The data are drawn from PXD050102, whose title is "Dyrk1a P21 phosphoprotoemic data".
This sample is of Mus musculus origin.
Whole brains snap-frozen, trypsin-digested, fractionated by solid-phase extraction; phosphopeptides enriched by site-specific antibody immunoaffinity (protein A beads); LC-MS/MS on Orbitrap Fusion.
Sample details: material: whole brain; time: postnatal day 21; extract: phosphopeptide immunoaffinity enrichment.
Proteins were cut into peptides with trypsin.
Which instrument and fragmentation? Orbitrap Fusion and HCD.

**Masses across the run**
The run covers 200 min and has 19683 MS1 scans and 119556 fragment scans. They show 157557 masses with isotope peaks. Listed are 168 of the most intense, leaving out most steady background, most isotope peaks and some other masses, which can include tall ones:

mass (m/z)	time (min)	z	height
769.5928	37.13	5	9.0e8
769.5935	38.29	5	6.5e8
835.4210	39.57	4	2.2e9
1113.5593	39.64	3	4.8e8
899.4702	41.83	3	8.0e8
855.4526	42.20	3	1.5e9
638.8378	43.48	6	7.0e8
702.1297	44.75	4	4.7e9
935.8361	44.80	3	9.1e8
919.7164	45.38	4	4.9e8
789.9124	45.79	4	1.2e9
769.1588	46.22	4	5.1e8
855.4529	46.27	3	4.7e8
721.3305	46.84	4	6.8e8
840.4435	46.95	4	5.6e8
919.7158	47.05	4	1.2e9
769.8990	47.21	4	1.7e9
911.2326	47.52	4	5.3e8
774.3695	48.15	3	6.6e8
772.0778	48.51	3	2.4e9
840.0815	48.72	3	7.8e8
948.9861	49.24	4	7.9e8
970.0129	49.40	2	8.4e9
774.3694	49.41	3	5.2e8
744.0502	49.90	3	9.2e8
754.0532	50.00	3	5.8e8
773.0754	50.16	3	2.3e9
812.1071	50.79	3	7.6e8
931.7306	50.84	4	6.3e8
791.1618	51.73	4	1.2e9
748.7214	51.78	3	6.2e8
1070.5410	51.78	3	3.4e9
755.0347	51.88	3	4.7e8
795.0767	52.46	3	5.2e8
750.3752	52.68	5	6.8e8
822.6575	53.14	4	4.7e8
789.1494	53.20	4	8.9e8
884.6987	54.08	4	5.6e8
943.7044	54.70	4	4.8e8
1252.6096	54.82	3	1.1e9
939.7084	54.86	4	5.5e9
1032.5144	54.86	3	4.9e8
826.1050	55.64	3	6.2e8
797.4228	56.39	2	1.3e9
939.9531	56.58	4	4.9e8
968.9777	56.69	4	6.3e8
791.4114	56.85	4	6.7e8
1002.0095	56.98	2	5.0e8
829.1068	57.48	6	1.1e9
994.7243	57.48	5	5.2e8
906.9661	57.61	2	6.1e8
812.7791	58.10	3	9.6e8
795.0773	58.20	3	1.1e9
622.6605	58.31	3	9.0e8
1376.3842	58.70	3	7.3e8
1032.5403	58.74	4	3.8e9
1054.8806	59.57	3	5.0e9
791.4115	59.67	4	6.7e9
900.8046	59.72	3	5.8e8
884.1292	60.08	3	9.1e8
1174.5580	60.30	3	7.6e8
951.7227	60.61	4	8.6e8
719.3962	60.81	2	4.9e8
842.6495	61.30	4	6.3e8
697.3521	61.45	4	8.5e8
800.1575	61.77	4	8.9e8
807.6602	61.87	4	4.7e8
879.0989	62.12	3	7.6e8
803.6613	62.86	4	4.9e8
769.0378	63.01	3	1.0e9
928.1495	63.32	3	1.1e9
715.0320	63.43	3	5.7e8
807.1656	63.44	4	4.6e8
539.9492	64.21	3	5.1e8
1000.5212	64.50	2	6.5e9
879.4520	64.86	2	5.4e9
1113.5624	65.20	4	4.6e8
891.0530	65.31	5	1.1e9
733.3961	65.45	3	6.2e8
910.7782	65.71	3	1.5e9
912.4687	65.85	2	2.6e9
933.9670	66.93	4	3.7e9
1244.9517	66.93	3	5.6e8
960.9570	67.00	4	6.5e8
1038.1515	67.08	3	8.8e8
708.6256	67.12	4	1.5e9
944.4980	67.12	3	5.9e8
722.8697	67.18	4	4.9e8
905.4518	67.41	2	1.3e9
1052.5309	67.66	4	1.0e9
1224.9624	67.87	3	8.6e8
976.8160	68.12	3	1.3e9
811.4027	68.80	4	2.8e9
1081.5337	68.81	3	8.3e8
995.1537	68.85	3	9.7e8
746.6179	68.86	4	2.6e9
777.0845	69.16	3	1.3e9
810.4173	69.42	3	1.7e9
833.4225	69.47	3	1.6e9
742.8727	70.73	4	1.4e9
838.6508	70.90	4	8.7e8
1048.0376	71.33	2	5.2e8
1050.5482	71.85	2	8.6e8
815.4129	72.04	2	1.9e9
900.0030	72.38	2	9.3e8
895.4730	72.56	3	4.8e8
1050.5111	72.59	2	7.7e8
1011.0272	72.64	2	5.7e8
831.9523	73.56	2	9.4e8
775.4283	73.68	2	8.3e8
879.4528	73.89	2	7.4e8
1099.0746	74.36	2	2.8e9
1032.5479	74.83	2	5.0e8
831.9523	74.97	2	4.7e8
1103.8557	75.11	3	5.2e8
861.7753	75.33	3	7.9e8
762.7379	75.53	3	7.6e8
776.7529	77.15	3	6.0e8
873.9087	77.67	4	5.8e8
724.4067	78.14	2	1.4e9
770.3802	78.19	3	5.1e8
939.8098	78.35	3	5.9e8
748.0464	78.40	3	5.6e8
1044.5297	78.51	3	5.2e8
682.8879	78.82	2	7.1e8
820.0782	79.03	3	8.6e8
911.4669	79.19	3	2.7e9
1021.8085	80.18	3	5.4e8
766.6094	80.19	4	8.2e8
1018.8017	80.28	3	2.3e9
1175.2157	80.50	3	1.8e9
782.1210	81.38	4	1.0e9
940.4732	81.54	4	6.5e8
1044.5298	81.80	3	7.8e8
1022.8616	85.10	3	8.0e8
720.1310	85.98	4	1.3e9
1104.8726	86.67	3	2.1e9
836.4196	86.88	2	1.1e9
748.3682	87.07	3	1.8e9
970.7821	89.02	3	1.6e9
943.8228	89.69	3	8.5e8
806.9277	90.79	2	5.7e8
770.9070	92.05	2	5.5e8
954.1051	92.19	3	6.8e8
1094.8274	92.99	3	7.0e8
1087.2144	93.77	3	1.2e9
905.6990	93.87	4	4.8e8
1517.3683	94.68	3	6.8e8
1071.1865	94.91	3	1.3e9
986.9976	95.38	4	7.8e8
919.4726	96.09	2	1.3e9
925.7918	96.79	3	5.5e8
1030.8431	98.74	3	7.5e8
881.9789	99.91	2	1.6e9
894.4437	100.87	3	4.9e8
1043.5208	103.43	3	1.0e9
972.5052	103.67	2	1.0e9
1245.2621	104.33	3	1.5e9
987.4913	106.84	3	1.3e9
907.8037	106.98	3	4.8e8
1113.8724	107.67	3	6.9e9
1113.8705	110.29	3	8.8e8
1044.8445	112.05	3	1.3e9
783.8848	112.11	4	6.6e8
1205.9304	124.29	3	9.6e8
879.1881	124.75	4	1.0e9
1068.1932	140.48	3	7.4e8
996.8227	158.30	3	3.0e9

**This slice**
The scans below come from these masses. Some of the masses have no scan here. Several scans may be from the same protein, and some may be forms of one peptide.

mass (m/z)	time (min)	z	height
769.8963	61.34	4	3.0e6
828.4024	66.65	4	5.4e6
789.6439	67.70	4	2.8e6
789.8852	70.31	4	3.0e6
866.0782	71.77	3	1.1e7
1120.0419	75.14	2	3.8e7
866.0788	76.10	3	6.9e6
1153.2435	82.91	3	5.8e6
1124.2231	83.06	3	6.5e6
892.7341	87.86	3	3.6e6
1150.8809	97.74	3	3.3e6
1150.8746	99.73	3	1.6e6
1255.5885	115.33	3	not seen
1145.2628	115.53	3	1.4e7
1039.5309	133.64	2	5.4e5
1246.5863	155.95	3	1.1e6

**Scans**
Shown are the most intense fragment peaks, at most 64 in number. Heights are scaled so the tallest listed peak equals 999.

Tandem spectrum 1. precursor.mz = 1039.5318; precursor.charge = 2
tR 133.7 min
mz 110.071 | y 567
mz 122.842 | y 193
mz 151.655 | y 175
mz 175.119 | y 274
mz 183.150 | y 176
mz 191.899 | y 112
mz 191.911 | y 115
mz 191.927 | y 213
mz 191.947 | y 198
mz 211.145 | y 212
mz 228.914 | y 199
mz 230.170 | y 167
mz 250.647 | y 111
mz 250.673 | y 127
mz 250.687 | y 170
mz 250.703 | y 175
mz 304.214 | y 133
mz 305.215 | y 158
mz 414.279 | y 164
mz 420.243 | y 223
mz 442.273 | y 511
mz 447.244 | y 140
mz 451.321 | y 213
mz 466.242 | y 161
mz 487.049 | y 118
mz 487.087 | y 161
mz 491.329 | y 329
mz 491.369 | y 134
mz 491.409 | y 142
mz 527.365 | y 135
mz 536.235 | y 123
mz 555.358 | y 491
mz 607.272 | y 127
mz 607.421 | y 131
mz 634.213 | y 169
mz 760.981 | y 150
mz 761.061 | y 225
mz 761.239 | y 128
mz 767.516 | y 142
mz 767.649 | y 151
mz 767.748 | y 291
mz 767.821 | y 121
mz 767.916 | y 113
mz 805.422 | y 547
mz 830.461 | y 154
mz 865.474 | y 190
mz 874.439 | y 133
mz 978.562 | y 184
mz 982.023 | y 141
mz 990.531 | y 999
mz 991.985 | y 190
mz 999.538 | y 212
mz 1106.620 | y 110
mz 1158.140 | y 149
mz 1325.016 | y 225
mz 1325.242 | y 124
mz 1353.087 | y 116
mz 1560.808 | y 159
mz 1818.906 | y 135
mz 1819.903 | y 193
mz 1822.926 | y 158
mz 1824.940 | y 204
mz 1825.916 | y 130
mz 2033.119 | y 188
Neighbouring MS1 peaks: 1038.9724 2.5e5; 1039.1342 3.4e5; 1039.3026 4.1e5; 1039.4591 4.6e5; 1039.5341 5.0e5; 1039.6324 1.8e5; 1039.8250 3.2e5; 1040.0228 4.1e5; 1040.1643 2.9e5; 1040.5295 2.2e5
Fragment matches: 175.119 is y1+, 305.215 is cleaved tag, 420.243 is b1+, 466.242 is y3+, 805.422 is y6+, 865.474 is b5+, 874.439 is y7-H3PO4+, 978.562 is b6+, 990.531 is precursor-H3PO4++, 1106.620 is b7+, 1560.808 is y13-H3PO4+
Candidate sequences:
1) (tmtpro)-DFLNALQS(ph)PIEYQR, 0.60

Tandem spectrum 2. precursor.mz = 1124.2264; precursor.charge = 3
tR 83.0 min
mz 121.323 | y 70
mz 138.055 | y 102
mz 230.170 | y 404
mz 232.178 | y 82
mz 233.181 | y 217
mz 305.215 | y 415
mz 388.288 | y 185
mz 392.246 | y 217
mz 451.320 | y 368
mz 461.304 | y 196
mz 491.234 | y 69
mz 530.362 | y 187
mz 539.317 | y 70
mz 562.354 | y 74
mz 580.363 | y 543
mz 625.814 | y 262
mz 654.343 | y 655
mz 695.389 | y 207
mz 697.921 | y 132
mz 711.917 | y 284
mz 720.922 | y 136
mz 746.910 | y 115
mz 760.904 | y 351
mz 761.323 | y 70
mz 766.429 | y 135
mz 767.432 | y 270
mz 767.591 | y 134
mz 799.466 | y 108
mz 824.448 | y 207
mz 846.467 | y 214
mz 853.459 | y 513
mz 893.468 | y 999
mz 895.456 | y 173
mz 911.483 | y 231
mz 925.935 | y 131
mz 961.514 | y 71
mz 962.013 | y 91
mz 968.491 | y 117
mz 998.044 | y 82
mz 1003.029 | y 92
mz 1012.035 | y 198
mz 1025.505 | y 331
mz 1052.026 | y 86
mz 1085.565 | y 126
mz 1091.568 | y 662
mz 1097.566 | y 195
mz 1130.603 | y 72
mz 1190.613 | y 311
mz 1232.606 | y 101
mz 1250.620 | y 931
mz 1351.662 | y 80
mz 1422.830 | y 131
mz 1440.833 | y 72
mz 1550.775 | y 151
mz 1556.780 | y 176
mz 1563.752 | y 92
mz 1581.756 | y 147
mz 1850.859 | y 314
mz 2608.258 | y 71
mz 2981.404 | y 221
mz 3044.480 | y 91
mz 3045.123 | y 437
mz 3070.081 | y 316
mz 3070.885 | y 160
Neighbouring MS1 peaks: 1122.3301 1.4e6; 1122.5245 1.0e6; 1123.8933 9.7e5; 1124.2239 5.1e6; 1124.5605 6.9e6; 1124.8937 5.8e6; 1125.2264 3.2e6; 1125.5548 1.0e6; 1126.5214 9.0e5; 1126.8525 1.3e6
Fragment matches: 305.215 is cleaved tag, 392.246 is b1+, 451.320 is y1+, 530.362 is int(PK(tmtpro)), 539.317 is b2+, 562.354 is y2-H2O+, 580.363 is y2+, 625.814 is y9++, 654.343 is b3+, 695.389 is y3+, 711.917 is b8-H3PO4++, 760.904 is b8++, 766.429 is y4+, 767.432 is b4+, 799.466 is int(PK(tmtpro)PGD), 824.448 is b5+, 846.467 is b11-H3PO4++, 853.459 is y5+, 893.468 is b6-H3PO4+, 895.456 is b11++, 925.935 is y15++, 961.514 is b13-H3PO4++, 962.013 is b13-H3PO4++ isotope, 968.491 is y6+, 1012.035 is b14-H3PO4++, 1025.505 is y7+, 1052.026 is b14-H2O++, 1091.568 is precursor-H3PO4+++, 1190.613 is y17++, 1232.606 is y9-H2O+, 1250.620 is y9+, 1351.662 is y10+, 1422.830 is b8-H3PO4+, 1563.752 is y12-H2O+, 1581.756 is y12+, 1850.859 is y15+
Candidate sequences:
1) (tmtpro)-SFDLGS(ph)PK(tmtpro)PGDETTPQGDSADEK(tmtpro), 0.99

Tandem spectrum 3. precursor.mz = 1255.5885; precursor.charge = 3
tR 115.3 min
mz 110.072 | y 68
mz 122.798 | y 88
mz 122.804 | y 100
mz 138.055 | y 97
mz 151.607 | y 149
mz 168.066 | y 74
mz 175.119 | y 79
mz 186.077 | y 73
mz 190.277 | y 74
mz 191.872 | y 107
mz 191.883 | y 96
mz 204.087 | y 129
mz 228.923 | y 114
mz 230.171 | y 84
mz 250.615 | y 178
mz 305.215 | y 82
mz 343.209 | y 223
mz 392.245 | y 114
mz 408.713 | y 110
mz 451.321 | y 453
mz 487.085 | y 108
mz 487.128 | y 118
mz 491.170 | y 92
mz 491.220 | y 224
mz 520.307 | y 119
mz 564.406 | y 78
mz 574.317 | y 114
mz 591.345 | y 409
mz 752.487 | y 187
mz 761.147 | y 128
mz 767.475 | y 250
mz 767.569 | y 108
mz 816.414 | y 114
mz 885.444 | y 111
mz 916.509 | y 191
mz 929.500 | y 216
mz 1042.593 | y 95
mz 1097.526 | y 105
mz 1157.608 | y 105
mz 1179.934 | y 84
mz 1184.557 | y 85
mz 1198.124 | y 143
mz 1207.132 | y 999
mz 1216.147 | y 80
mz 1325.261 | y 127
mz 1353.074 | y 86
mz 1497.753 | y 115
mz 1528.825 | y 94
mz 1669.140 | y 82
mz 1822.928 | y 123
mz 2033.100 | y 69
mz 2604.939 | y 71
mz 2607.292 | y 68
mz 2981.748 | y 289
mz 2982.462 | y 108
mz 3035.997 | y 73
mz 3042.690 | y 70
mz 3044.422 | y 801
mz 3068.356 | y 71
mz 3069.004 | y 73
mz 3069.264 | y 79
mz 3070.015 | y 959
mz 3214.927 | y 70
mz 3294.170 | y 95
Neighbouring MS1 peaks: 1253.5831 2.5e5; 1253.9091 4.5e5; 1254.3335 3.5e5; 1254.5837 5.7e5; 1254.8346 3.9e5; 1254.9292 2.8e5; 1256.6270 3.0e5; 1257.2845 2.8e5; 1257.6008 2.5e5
Fragment matches: 305.215 is cleaved tag, 451.321 is y1+, 564.406 is y2+, 574.317 is b3+, 752.487 is y4+, 816.414 is b5+, 929.500 is b6+, 1042.593 is b7+, 1157.608 is b8+, 1353.074 is y22-H2O++
Candidate sequences:
1) (tmtpro)-GPDQNILDTDNSSATYTISSC(cam)DS(ph)GESTLK(tmtpro), 0.15
2) (tmtpro)-GPDQNILDTDNSSATY(ph)TISSC(cam)DSGESTLK(tmtpro), 0.15
3) (tmtpro)-GPDQNILDTDNSSATYTIS(ph)SC(cam)DSGESTLK(tmtpro), 0.10
4) (tmtpro)-GPDQNILDTDNSSATYTISS(ph)C(cam)DSGESTLK(tmtpro), 0.10

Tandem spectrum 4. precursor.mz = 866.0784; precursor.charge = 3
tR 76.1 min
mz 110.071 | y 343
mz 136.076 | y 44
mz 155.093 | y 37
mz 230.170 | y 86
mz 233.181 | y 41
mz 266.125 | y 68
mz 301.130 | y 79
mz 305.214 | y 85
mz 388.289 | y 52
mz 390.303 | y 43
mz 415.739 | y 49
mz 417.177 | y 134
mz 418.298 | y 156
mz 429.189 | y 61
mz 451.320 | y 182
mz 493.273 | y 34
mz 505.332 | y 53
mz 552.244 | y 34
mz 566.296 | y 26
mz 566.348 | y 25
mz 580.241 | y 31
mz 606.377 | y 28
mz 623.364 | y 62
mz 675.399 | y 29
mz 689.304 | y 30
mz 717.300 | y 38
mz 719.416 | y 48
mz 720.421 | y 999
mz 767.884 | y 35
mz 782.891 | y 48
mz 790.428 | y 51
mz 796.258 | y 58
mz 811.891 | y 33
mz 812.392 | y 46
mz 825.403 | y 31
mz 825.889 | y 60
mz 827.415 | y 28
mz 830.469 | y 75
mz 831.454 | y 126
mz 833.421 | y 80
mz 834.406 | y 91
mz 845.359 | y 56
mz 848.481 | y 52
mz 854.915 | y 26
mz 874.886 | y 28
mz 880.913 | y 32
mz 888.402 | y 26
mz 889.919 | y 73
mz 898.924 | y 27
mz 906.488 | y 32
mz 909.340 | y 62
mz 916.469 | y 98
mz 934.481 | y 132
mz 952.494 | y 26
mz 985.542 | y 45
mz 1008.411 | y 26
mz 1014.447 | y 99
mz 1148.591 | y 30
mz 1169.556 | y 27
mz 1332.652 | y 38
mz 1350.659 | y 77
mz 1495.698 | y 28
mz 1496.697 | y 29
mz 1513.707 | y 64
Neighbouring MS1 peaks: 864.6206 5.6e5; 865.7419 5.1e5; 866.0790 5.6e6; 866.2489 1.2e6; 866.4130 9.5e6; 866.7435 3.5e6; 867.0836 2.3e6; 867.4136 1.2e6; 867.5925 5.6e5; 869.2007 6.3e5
Fragment matches: 110.071 is immonium H, 136.076 is immonium Y, 266.125 is int(HQ), 301.130 is int(YH), 305.214 is cleaved tag, 390.303 is a1+, 415.739 is y5-H2O++, 417.177 is int(PGFD), 418.298 is b1+, 429.189 is int(YHQ), 451.320 is y1+, 493.273 is y6++, 505.332 is b2+, 566.296 is y7-NH3++, 566.348 is y2+, 580.241 is int(PGFDY), 606.377 is b3+, 623.364 is y3+, 675.399 is b4-H3PO4+, 717.300 is int(PGFDYH), 720.421 is y4+, 782.891 is y11++, 790.428 is b5-H3PO4+, 825.889 is b13-H3PO4++, 830.469 is y5-H2O+, 831.454 is y5-NH3+, 833.421 is precursor-H3PO4+++, 848.481 is y5+, 854.915 is y13++, 874.886 is b13++, 888.402 is b5+, 889.919 is b14-H3PO4++, 934.481 is b7-H3PO4+, 985.542 is y6+, 1014.447 is b7-H2O+, 1350.659 is b11-H3PO4+, 1513.707 is b12-H3PO4+
Candidate sequences:
1) (tmtpro)-ISTS(ph)N(deam)GSPGFDYHQPGDK(tmtpro), 0.90

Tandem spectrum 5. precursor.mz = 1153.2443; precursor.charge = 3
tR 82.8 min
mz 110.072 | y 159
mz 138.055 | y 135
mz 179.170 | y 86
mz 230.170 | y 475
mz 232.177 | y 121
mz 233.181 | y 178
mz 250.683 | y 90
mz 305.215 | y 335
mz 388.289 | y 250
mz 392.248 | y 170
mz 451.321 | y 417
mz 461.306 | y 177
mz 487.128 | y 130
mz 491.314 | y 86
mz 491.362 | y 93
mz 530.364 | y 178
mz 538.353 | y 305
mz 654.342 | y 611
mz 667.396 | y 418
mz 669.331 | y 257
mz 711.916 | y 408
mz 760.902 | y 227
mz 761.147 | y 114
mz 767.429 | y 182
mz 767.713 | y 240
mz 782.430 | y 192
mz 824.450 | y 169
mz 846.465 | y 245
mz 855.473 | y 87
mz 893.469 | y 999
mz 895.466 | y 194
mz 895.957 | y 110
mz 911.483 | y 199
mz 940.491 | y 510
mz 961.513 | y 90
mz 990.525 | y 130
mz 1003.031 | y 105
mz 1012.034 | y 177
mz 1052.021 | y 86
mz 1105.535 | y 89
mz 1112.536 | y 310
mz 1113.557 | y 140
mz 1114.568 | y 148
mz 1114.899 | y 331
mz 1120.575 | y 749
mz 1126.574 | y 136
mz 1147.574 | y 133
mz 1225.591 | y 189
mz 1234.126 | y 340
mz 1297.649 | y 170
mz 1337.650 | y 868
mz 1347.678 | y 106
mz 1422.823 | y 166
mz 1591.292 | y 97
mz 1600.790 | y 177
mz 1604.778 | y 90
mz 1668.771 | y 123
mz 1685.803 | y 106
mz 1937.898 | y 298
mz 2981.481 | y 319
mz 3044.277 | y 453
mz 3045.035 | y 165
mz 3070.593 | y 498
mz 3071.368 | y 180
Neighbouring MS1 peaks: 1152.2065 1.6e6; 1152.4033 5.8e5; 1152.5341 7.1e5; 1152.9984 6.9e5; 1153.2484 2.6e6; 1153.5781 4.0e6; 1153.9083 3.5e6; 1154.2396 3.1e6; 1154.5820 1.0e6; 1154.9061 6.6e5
Against scan 2, the neutral mass is about 87.05 Da heavier. The peaks in common include scan 2's b1+, b3+, b4+, b5+, b8++ and b11++. Moved by the same mass, divided by the ion's charge: scan 2's y3+ to 782.430 (y4+ here), y5+ to 940.491 (y6+ here), y7+ to 1112.536 (y8+ here), y9+ to 1337.650 (y10+ here), y9++ to 669.331 (y10++ here).
Fragment matches: 305.215 is cleaved tag, 392.248 is b1+, 530.364 is int(PK(tmtpro)), 538.353 is y2+, 654.342 is b3+, 667.396 is y3+, 669.331 is y10++, 711.916 is b8-H3PO4++, 760.902 is b8++, 767.429 is b4+, 782.430 is y4+, 824.450 is b5+, 846.465 is b11-H3PO4++, 893.469 is b6-H3PO4+, 895.466 is b11++, 940.491 is y6+, 961.513 is b13-H3PO4++, 990.525 is b7-H3PO4+, 1012.034 is b14-H3PO4++, 1052.021 is b14-H2O++, 1112.536 is y8+, 1120.575 is precursor-H3PO4+++, 1234.126 is y18++, 1337.650 is y10+, 1422.823 is b8-H3PO4+, 1937.898 is y16+
Candidate sequences:
1) (tmtpro)-SFDLGS(ph)PK(tmtpro)PGDETTPQGDSADEK(tmtpro)S, 0.99

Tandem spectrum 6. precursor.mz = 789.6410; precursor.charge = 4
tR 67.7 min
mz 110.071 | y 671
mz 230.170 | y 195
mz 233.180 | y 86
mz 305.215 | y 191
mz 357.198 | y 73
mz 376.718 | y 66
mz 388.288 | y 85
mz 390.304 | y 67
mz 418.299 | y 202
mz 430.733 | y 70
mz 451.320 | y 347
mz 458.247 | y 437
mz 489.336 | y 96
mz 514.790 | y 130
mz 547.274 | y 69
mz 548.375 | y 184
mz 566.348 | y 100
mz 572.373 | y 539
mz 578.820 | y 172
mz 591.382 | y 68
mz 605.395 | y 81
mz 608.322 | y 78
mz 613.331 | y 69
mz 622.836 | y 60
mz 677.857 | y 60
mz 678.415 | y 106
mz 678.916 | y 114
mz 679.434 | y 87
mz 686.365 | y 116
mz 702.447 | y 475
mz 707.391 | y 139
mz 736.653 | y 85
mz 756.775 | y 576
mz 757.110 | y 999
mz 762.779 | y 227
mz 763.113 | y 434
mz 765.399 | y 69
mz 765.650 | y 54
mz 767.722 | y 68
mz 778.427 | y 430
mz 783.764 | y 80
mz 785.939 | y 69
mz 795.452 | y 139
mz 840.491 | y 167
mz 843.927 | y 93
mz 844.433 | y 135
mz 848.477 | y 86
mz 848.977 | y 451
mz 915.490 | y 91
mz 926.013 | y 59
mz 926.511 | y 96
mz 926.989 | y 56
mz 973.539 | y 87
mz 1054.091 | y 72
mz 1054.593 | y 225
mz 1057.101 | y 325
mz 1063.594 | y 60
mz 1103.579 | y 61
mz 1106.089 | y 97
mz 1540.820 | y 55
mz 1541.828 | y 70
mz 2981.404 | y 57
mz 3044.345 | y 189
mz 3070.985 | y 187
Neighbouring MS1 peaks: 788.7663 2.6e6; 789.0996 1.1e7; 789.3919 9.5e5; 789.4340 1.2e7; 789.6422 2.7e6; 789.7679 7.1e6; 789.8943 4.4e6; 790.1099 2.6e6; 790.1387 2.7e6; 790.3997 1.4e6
Fragment matches: 110.071 is immonium H, 305.215 is cleaved tag, 451.320 is y1+, 458.247 is b6++, 514.790 is b7++, 547.274 is y7++, 548.375 is y2+, 578.820 is b8++, 605.395 is y3+, 608.322 is b3+, 613.331 is b9-H2O++, 677.857 is b10-NH3++, 686.365 is b10++, 702.447 is y4+, 707.391 is b4+, 778.427 is b5+, 843.927 is y13-H3PO4++, 844.433 is y13-H3PO4++ isotope, 915.490 is b6+
Candidate sequences:
1) (tmtpro)-SESVAHLQSQPSLNS(ph)IHSS(ph)PGPK(tmtpro), 0.35
2) (tmtpro)-SESVAHLQSQPS(ph)LNSIHSS(ph)PGPK(tmtpro), 0.25
3) (tmtpro)-SESVAHLQSQPSLNS(ph)IHS(ph)SPGPK(tmtpro), 0.10
4) (tmtpro)-SESVAHLQSQPSLNSIHS(ph)S(ph)PGPK(tmtpro), 0.10

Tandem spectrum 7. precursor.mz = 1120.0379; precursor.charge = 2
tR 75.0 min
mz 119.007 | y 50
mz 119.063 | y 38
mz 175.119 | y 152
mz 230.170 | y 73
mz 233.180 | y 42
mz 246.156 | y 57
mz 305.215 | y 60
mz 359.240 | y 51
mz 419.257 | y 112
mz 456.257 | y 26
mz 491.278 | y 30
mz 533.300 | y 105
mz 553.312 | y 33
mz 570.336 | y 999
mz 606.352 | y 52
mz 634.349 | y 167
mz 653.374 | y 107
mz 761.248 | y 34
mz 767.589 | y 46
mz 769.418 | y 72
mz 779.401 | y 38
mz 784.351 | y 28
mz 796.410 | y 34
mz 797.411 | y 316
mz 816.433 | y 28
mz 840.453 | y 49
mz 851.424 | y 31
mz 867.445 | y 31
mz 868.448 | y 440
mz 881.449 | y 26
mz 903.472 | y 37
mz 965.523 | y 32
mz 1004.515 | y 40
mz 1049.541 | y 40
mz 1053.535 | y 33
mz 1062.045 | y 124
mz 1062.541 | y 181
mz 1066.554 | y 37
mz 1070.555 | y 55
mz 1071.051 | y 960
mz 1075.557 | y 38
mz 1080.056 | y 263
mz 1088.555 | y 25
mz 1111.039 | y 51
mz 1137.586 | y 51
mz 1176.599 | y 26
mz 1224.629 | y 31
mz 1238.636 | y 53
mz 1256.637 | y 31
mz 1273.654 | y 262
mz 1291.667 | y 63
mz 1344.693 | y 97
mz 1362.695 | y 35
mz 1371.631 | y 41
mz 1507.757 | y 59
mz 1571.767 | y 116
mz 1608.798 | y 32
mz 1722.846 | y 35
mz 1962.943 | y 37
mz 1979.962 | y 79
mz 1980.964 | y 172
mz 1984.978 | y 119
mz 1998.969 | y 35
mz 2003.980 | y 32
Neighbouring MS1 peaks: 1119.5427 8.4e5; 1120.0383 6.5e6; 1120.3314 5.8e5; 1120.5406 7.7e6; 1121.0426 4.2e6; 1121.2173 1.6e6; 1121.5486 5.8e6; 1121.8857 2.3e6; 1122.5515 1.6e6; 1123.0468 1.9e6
Fragment matches: 175.119 is y1+, 246.156 is y2+, 305.215 is cleaved tag, 359.240 is y3+, 419.257 is b1+, 456.257 is y4-NH3+, 533.300 is b2+, 553.312 is y5-NH3+, 570.336 is y5+, 606.352 is a3+, 634.349 is b3+, 653.374 is y6-H3PO4+, 769.418 is a4+, 779.401 is b4-H2O+, 797.411 is b4+, 816.433 is y7-H3PO4+, 840.453 is a5+, 851.424 is b5-NH3+, 868.448 is b5+, 903.472 is y8-H3PO4+, 1004.515 is y9-H3PO4+, 1066.554 is b7+, 1071.051 is precursor-H3PO4++, 1075.557 is y10-H3PO4+, 1111.039 is precursor-H2O++, 1137.586 is b8+, 1176.599 is y11-H3PO4+, 1238.636 is b9+, 1273.654 is y12-H3PO4+, 1344.693 is y13-H3PO4+, 1371.631 is y12+, 1507.757 is y14-H3PO4+, 1571.767 is b12-H3PO4+, 1608.798 is y15-H3PO4+, 1722.846 is y16-H3PO4+
Candidate sequences:
1) (tmtpro)-NNTYAPTATSYT(ph)PNLAR, 0.98

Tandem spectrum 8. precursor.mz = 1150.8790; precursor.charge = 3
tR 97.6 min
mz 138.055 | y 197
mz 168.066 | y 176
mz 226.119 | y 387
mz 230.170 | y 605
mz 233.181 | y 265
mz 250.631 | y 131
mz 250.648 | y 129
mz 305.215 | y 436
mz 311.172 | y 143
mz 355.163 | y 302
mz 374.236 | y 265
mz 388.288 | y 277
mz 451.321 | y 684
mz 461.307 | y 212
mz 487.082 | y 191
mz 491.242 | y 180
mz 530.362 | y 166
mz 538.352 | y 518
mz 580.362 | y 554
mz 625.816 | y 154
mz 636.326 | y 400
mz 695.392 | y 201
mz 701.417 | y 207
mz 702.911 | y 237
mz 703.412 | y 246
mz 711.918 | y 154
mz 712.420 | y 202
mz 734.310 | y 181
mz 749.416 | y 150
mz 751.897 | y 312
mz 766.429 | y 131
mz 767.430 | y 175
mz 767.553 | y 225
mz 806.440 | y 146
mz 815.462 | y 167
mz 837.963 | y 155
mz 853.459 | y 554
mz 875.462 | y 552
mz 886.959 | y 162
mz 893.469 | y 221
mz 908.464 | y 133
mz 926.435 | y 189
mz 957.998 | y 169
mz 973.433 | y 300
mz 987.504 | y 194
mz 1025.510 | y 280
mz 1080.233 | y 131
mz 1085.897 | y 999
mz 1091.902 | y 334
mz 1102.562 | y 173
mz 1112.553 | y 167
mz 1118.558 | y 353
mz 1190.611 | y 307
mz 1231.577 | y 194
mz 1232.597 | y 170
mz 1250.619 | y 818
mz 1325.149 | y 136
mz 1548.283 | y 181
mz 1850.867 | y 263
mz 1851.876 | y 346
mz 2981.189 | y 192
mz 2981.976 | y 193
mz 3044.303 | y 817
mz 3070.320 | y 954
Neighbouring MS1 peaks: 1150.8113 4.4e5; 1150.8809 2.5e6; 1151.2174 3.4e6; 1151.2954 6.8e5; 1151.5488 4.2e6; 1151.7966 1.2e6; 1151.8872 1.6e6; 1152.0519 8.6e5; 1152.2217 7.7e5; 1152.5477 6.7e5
Compared with scan 2, the neutral mass is about 79.96 Da heavier. Recurring here: that scan's y3+, y4+, y5+, y7+, y9+, y9++, y15+ and y17++. Shifted by that mass: scan 2's b3+ to 734.310.
Fragment matches: 305.215 is cleaved tag, 451.321 is y1+, 580.362 is y2+, 625.816 is y9++, 636.326 is b3-H3PO4+, 695.392 is y3+, 734.310 is b3+, 749.416 is b4-H3PO4+, 751.897 is b8-H3PO4++, 766.429 is y4+, 806.440 is b5-H3PO4+, 853.459 is y5+, 926.435 is b11-H2O++, 973.433 is b6-H3PO4+, 1025.510 is y7+, 1190.611 is y17++, 1250.619 is y9+, 1850.867 is y15+, 1851.876 is b11-H2O+
Candidate sequences:
1) (tmtpro)-S(ph)FDLGS(ph)PK(tmtpro)PGDETTPQGDSADEK(tmtpro), 0.95

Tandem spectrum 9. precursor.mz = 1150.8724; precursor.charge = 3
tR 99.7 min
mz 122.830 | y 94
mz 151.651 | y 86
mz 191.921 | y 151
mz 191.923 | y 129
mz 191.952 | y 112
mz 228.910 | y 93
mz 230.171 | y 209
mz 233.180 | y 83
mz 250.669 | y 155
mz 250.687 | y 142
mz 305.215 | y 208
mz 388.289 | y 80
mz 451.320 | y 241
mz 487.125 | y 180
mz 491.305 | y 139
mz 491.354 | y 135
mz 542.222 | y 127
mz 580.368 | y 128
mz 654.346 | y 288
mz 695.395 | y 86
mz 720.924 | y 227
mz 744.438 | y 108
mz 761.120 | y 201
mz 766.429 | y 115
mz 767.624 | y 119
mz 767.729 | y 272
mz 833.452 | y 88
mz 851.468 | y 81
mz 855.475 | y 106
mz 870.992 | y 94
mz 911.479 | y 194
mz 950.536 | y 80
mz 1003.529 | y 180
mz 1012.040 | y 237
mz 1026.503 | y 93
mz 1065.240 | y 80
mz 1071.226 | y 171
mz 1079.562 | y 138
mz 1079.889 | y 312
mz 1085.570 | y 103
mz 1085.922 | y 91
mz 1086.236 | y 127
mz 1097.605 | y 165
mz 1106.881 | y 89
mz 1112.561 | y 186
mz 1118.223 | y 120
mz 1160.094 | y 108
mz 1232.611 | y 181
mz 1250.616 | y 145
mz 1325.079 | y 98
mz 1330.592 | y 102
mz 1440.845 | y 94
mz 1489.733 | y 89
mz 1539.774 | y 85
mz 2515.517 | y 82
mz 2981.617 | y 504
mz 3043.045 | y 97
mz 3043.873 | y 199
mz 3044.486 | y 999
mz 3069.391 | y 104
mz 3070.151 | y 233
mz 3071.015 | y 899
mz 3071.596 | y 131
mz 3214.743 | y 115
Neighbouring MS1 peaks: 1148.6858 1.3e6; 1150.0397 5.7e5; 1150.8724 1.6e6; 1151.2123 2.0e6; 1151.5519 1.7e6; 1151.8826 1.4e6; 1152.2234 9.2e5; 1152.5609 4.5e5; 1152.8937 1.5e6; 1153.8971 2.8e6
Same precursor as scan 8, but 2 min later. A modification may sit on another residue here, which would move the fragments between the two sites. Shared peaks include scan 8's y1+, y2+, y3+ and y4+.
Fragment matches: 305.215 is cleaved tag, 451.320 is y1+, 580.368 is y2+, 654.346 is b3+, 695.395 is y3+, 720.924 is b8++, 766.429 is y4+, 855.475 is b11++, 911.479 is b6+, 1012.040 is b14-H3PO4++, 1118.223 is precursor-H3PO4+++, 1232.611 is y9-H3PO4+, 1250.616 is b18-H2O++, 1330.592 is y9+, 1440.845 is b8+
Candidate sequences:
1) (tmtpro)-SFDLGSPK(tmtpro)PGDETT(ph)PQGDS(ph)ADEK(tmtpro), 0.75
2) (tmtpro)-SFDLGSPK(tmtpro)PGDET(ph)TPQGDS(ph)ADEK(tmtpro), 0.10

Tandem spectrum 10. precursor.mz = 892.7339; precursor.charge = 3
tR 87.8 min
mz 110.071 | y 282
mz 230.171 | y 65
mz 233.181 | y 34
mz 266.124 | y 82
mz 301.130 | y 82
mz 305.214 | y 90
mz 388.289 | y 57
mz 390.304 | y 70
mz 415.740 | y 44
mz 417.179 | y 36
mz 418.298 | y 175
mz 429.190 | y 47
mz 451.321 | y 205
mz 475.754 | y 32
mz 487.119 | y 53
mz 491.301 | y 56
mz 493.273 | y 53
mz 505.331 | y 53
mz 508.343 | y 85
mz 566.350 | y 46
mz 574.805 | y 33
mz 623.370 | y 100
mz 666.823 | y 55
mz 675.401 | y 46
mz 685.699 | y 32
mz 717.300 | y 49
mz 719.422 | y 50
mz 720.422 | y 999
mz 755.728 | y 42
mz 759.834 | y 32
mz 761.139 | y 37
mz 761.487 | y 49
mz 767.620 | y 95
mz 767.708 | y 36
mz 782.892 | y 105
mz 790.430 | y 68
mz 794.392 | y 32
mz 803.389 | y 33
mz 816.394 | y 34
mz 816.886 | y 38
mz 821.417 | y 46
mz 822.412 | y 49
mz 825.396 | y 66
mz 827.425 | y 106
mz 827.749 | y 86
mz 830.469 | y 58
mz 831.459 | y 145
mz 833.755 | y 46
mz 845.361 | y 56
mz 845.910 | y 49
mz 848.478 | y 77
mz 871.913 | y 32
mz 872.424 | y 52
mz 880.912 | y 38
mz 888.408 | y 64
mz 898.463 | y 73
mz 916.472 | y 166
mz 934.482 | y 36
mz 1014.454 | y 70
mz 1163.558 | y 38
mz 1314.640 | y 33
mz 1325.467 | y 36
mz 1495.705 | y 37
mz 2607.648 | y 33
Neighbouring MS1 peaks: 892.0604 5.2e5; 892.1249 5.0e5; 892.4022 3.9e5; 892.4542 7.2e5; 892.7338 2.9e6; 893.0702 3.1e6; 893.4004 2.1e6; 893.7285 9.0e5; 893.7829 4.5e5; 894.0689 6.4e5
Relative to scan 4, the neutral mass is about 79.97 Da heavier. The peaks in common include that scan's b5+, y1+, y2+, y3+, y4+, y5+, y6++ and y11++.
Fragment matches: 110.071 is immonium H, 266.124 is int(HQ), 301.130 is int(YH), 305.214 is cleaved tag, 390.304 is a1+, 415.740 is y5-H2O++, 417.179 is int(PGFD), 418.298 is b1+, 429.190 is int(YHQ), 451.321 is y1+, 493.273 is y6++, 505.331 is b2+, 566.350 is y2+, 574.805 is y7++, 623.370 is y3+, 675.401 is b4-H3PO4+, 717.300 is int(PGFDYH), 720.422 is y4+, 782.892 is y11++, 790.430 is b5-H3PO4+, 830.469 is y5-H2O+, 831.459 is y5-NH3+, 845.910 is y13-H3PO4++, 848.478 is y5+, 888.408 is b5+, 1014.454 is b7-H3PO4+
Candidate sequences:
1) (tmtpro)-ISTS(ph)N(deam)GS(ph)PGFDYHQPGDK(tmtpro), 0.90

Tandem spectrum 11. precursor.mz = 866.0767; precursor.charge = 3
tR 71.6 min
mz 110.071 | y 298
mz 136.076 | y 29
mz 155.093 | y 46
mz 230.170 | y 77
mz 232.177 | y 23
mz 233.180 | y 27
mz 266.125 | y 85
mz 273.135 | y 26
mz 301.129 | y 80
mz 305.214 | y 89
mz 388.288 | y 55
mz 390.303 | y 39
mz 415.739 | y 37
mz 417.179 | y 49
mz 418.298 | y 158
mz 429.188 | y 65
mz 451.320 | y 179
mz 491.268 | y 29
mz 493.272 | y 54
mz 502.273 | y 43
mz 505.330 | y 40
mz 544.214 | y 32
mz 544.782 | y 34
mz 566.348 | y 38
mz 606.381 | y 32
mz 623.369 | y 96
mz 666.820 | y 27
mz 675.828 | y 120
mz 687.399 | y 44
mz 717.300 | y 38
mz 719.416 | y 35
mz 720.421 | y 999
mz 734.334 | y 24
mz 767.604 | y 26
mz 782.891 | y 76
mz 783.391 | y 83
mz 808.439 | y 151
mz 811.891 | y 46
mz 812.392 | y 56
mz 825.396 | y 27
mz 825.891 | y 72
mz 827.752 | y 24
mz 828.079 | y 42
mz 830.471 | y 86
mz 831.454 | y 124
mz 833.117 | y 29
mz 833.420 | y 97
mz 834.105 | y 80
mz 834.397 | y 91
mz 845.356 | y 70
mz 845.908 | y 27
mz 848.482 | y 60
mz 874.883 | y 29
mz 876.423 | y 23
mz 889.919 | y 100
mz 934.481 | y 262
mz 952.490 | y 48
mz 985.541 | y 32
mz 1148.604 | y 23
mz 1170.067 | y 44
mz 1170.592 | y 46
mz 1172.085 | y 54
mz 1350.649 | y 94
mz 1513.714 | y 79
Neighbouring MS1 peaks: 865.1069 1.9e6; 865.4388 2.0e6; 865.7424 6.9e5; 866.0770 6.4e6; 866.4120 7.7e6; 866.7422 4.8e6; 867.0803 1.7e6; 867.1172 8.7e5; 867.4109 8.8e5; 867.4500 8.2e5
Same precursor as scan 4, but 4 min earlier. A modification may sit on another residue here, which would move the fragments between the two sites. The peaks in common include that scan's y1+, y2+, y3+, y4+, y5+, y6+, y6++ and y11++.
Fragment matches: 110.071 is immonium H, 136.076 is immonium Y, 266.125 is int(HQ), 273.135 is int(YH-CO), 301.129 is int(YH), 305.214 is cleaved tag, 390.303 is a1+, 415.739 is y5-H2O++, 417.179 is int(PGFD), 418.298 is b1+, 429.188 is int(YHQ), 451.320 is y1+, 493.272 is y6++, 505.330 is b2+, 544.214 is int(DYHQ), 566.348 is y2+, 606.381 is b3+, 623.369 is y3+, 717.300 is int(PGFDYH), 720.421 is y4+, 782.891 is y11++, 783.391 is y11++ isotope, 808.439 is b5+, 825.891 is b13-H3PO4++, 830.471 is y5-H2O+, 831.454 is y5-NH3+, 833.420 is precursor-H3PO4+++, 845.908 is y13-H3PO4++, 848.482 is y5+, 874.883 is b13++, 889.919 is b14-H3PO4++, 934.481 is b7-H3PO4+, 985.541 is y6+, 1148.604 is y7+, 1350.649 is b11-H3PO4+, 1513.714 is b12-H3PO4+
Candidate sequences:
1) (tmtpro)-ISTSN(deam)GS(ph)PGFDYHQPGDK(tmtpro), 0.90

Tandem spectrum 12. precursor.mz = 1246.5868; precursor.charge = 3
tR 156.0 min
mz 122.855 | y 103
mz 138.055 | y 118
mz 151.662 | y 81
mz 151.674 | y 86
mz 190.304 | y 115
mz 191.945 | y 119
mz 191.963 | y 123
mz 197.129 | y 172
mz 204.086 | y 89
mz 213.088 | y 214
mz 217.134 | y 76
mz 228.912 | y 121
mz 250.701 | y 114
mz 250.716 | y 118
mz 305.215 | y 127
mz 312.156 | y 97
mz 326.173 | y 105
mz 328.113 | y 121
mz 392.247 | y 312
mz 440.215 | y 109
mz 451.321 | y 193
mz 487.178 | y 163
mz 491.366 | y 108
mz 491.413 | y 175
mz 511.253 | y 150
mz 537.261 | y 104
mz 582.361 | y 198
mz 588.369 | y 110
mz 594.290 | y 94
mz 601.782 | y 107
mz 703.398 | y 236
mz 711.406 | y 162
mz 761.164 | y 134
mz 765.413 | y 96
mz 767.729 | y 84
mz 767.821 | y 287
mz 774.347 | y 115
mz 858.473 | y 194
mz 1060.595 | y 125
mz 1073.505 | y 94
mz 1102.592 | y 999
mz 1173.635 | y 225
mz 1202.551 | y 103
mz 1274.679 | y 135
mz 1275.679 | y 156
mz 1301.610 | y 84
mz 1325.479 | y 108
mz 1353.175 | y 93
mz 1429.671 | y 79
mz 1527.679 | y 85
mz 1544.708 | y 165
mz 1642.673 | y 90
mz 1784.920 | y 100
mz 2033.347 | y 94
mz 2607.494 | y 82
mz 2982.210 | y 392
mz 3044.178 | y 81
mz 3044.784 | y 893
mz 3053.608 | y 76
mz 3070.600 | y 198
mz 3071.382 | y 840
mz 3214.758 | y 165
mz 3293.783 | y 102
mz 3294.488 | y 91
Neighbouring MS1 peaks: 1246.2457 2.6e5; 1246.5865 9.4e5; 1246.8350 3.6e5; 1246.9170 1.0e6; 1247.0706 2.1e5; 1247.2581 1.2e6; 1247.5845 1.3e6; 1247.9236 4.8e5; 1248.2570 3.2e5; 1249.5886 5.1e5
Fragment matches: 305.215 is cleaved tag, 312.156 is int(PVD), 326.173 is int(PVE), 328.113 is int(DPD), 392.247 is b1+, 440.215 is int(VQDP), 451.321 is y1+, 511.253 is int(PVENA), 582.361 is y2+, 588.369 is b3+, 703.398 is b4+, 711.406 is y3+, 858.473 is y4+, 1073.505 is b8-H3PO4+, 1102.592 is y6+, 1173.635 is y7+, 1202.551 is b9-H3PO4+, 1274.679 is y8+, 1275.679 is y8+ isotope, 1301.610 is b10-H3PO4+, 1429.671 is b11-H3PO4+, 1544.708 is b12-H3PO4+, 1642.673 is b12+, 1784.920 is y13+
Candidate sequences:
1) (tmtpro)-SPVDES(ph)GDEVQDPDVPVENATAPFFEMK(tmtpro), 0.99

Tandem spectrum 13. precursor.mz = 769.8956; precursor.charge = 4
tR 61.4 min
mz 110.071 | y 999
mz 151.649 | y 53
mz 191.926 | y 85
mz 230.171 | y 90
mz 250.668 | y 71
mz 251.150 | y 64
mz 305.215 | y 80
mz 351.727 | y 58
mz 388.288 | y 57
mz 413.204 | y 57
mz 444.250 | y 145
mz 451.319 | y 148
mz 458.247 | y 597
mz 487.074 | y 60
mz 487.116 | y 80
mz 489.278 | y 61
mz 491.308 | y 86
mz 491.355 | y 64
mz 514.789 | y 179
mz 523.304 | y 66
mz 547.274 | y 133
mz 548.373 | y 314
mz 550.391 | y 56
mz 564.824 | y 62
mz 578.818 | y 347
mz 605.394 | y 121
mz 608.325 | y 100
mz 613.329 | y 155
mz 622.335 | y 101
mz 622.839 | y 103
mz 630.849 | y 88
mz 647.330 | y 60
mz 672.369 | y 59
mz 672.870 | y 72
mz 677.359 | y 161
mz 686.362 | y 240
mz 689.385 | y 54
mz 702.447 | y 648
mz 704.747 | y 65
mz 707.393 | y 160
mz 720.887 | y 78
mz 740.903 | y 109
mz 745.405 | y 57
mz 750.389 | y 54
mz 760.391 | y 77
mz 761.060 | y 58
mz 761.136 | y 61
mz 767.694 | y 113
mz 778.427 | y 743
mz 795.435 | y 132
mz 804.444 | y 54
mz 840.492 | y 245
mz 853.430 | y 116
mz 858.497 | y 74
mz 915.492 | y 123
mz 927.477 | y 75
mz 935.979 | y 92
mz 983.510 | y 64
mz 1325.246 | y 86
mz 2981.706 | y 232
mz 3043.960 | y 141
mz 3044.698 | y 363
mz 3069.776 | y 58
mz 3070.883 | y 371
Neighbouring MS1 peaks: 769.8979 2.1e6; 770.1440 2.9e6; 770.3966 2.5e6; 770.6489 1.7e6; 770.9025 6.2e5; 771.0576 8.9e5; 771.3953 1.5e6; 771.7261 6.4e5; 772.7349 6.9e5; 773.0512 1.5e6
Fragment matches: 110.071 is immonium H, 251.150 is int(HL), 305.215 is cleaved tag, 351.727 is y4++, 451.319 is y1+, 458.247 is b6++, 514.789 is b7++, 547.274 is y7++, 548.373 is y2+, 578.818 is b8++, 605.394 is y3+, 608.325 is b3+, 613.329 is b9-H2O++, 622.335 is b9++, 622.839 is b9++ isotope, 647.330 is y9++, 677.359 is b10-H2O++, 686.362 is b10++, 689.385 is b4-H2O+, 702.447 is y4+, 707.393 is b4+, 778.427 is b5+, 858.497 is y6-H3PO4+, 915.492 is b6+, 983.510 is b16-NH3++
Candidate sequences:
1) (tmtpro)-SESVAHLQSQPSLNSIHSS(ph)PGPK(tmtpro) as its M+1 isotope, 0.50
2) (tmtpro)-SESVAHLQSQPSLN(deam)S(ph)IHSSPGPK(tmtpro), 0.35
3) (tmtpro)-SESVAHLQSQPSLNSIHS(ph)SPGPK(tmtpro) as its M+1 isotope, 0.15

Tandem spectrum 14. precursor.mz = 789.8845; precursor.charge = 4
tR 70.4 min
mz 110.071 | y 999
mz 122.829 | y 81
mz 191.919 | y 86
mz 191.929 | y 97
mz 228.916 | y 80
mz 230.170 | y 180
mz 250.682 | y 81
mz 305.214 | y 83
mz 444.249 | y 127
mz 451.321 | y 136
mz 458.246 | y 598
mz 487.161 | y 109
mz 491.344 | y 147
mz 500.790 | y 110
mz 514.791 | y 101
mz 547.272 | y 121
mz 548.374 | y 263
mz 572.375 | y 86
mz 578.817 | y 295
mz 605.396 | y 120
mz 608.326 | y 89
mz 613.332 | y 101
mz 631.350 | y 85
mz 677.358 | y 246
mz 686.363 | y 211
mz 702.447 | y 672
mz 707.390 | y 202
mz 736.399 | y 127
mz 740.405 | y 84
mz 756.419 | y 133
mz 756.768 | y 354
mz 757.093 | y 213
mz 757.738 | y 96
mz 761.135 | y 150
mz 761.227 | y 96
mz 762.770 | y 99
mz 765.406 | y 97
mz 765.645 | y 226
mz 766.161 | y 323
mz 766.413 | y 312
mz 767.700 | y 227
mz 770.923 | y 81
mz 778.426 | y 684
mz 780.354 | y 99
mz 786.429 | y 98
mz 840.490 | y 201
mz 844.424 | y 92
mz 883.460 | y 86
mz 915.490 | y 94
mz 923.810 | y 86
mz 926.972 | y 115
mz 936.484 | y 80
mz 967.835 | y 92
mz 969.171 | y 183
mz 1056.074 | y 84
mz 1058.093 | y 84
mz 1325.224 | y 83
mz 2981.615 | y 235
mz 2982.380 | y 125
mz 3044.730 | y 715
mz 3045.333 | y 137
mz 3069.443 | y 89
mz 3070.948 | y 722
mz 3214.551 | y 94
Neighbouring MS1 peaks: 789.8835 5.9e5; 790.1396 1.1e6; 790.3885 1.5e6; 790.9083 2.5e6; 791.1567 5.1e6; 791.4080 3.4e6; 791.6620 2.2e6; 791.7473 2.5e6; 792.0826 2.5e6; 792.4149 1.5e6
Fragment matches: 110.071 is immonium H, 305.214 is cleaved tag, 451.321 is y1+, 458.246 is b6++, 514.791 is b7++, 547.272 is y7++, 548.374 is y2+, 578.817 is b8++, 605.396 is y3+, 608.326 is b3+, 613.332 is b9-H2O++, 677.358 is b10-H2O++, 686.363 is b10++, 702.447 is y4+, 707.390 is b4+, 778.426 is b5+, 844.424 is y13-H3PO4++, 883.460 is b14-H2O++, 915.490 is b6+, 926.972 is b15-H3PO4++
Candidate sequences:
1) (tmtpro)-SESVAHLQSQPSLN(deam)S(ph)IHS(ph)SPGPK(tmtpro), 0.65
2) (tmtpro)-SESVAHLQS(ph)QPSLNSIHSS(ph)PGPK(tmtpro) as its M+1 isotope, 0.15

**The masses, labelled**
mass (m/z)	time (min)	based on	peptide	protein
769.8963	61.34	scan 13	(tmtpro)-SESVAHLQSQPSLNSIHSS(ph)PGPK(tmtpro) as its M+1 isotope (modification uncertain)	Kalrn
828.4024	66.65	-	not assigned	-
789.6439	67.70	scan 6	(tmtpro)-SESVAHLQSQPSLNS(ph)IHSS(ph)PGPK(tmtpro) (only a guess)	Kalrn, if the peptide is right
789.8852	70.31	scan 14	(tmtpro)-SESVAHLQSQPSLN(deam)S(ph)IHS(ph)SPGPK(tmtpro) (uncertain)	Kalrn, if the peptide is right
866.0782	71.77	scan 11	(tmtpro)-ISTSN(deam)GS(ph)PGFDYHQPGDK(tmtpro)	Kalrn
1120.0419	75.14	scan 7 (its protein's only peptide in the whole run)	(tmtpro)-NNTYAPTATSYT(ph)PNLAR	Gabra1 (rests on one peptide)
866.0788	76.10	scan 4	(tmtpro)-ISTS(ph)N(deam)GSPGFDYHQPGDK(tmtpro)	Kalrn
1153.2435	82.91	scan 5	(tmtpro)-SFDLGS(ph)PK(tmtpro)PGDETTPQGDSADEK(tmtpro)S	Kalrn
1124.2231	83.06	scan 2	(tmtpro)-SFDLGS(ph)PK(tmtpro)PGDETTPQGDSADEK(tmtpro)	Kalrn
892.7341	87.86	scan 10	(tmtpro)-ISTS(ph)N(deam)GS(ph)PGFDYHQPGDK(tmtpro)	Kalrn
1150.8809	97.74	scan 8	(tmtpro)-S(ph)FDLGS(ph)PK(tmtpro)PGDETTPQGDSADEK(tmtpro)	Kalrn
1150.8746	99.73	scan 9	(tmtpro)-SFDLGSPK(tmtpro)PGDETT(ph)PQGDS(ph)ADEK(tmtpro) (site uncertain)	Kalrn
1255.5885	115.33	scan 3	(tmtpro)-GPDQNILDTDNSSATYTISSC(cam)DS(ph)GESTLK(tmtpro) (only a guess)	Kalrn, if the peptide is right
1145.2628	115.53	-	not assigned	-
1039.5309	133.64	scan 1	(tmtpro)-DFLNALQS(ph)PIEYQR (uncertain)	Kalrn (or a close relative), if the peptide is right
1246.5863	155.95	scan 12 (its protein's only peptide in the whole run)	(tmtpro)-SPVDES(ph)GDEVQDPDVPVENATAPFFEMK(tmtpro)	Palld (rests on one peptide)

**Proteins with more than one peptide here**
- Scans 2, 4, 5, 8, 9, 10, 11 and 13: 4 peptides of Kalirin (Kalrn, A2CG49). These scans cover residues 1711-1733, 1771-1794 and 2262-2279 of its 2964 residues. Scans 1, 3, 6 and 14 may belong here too.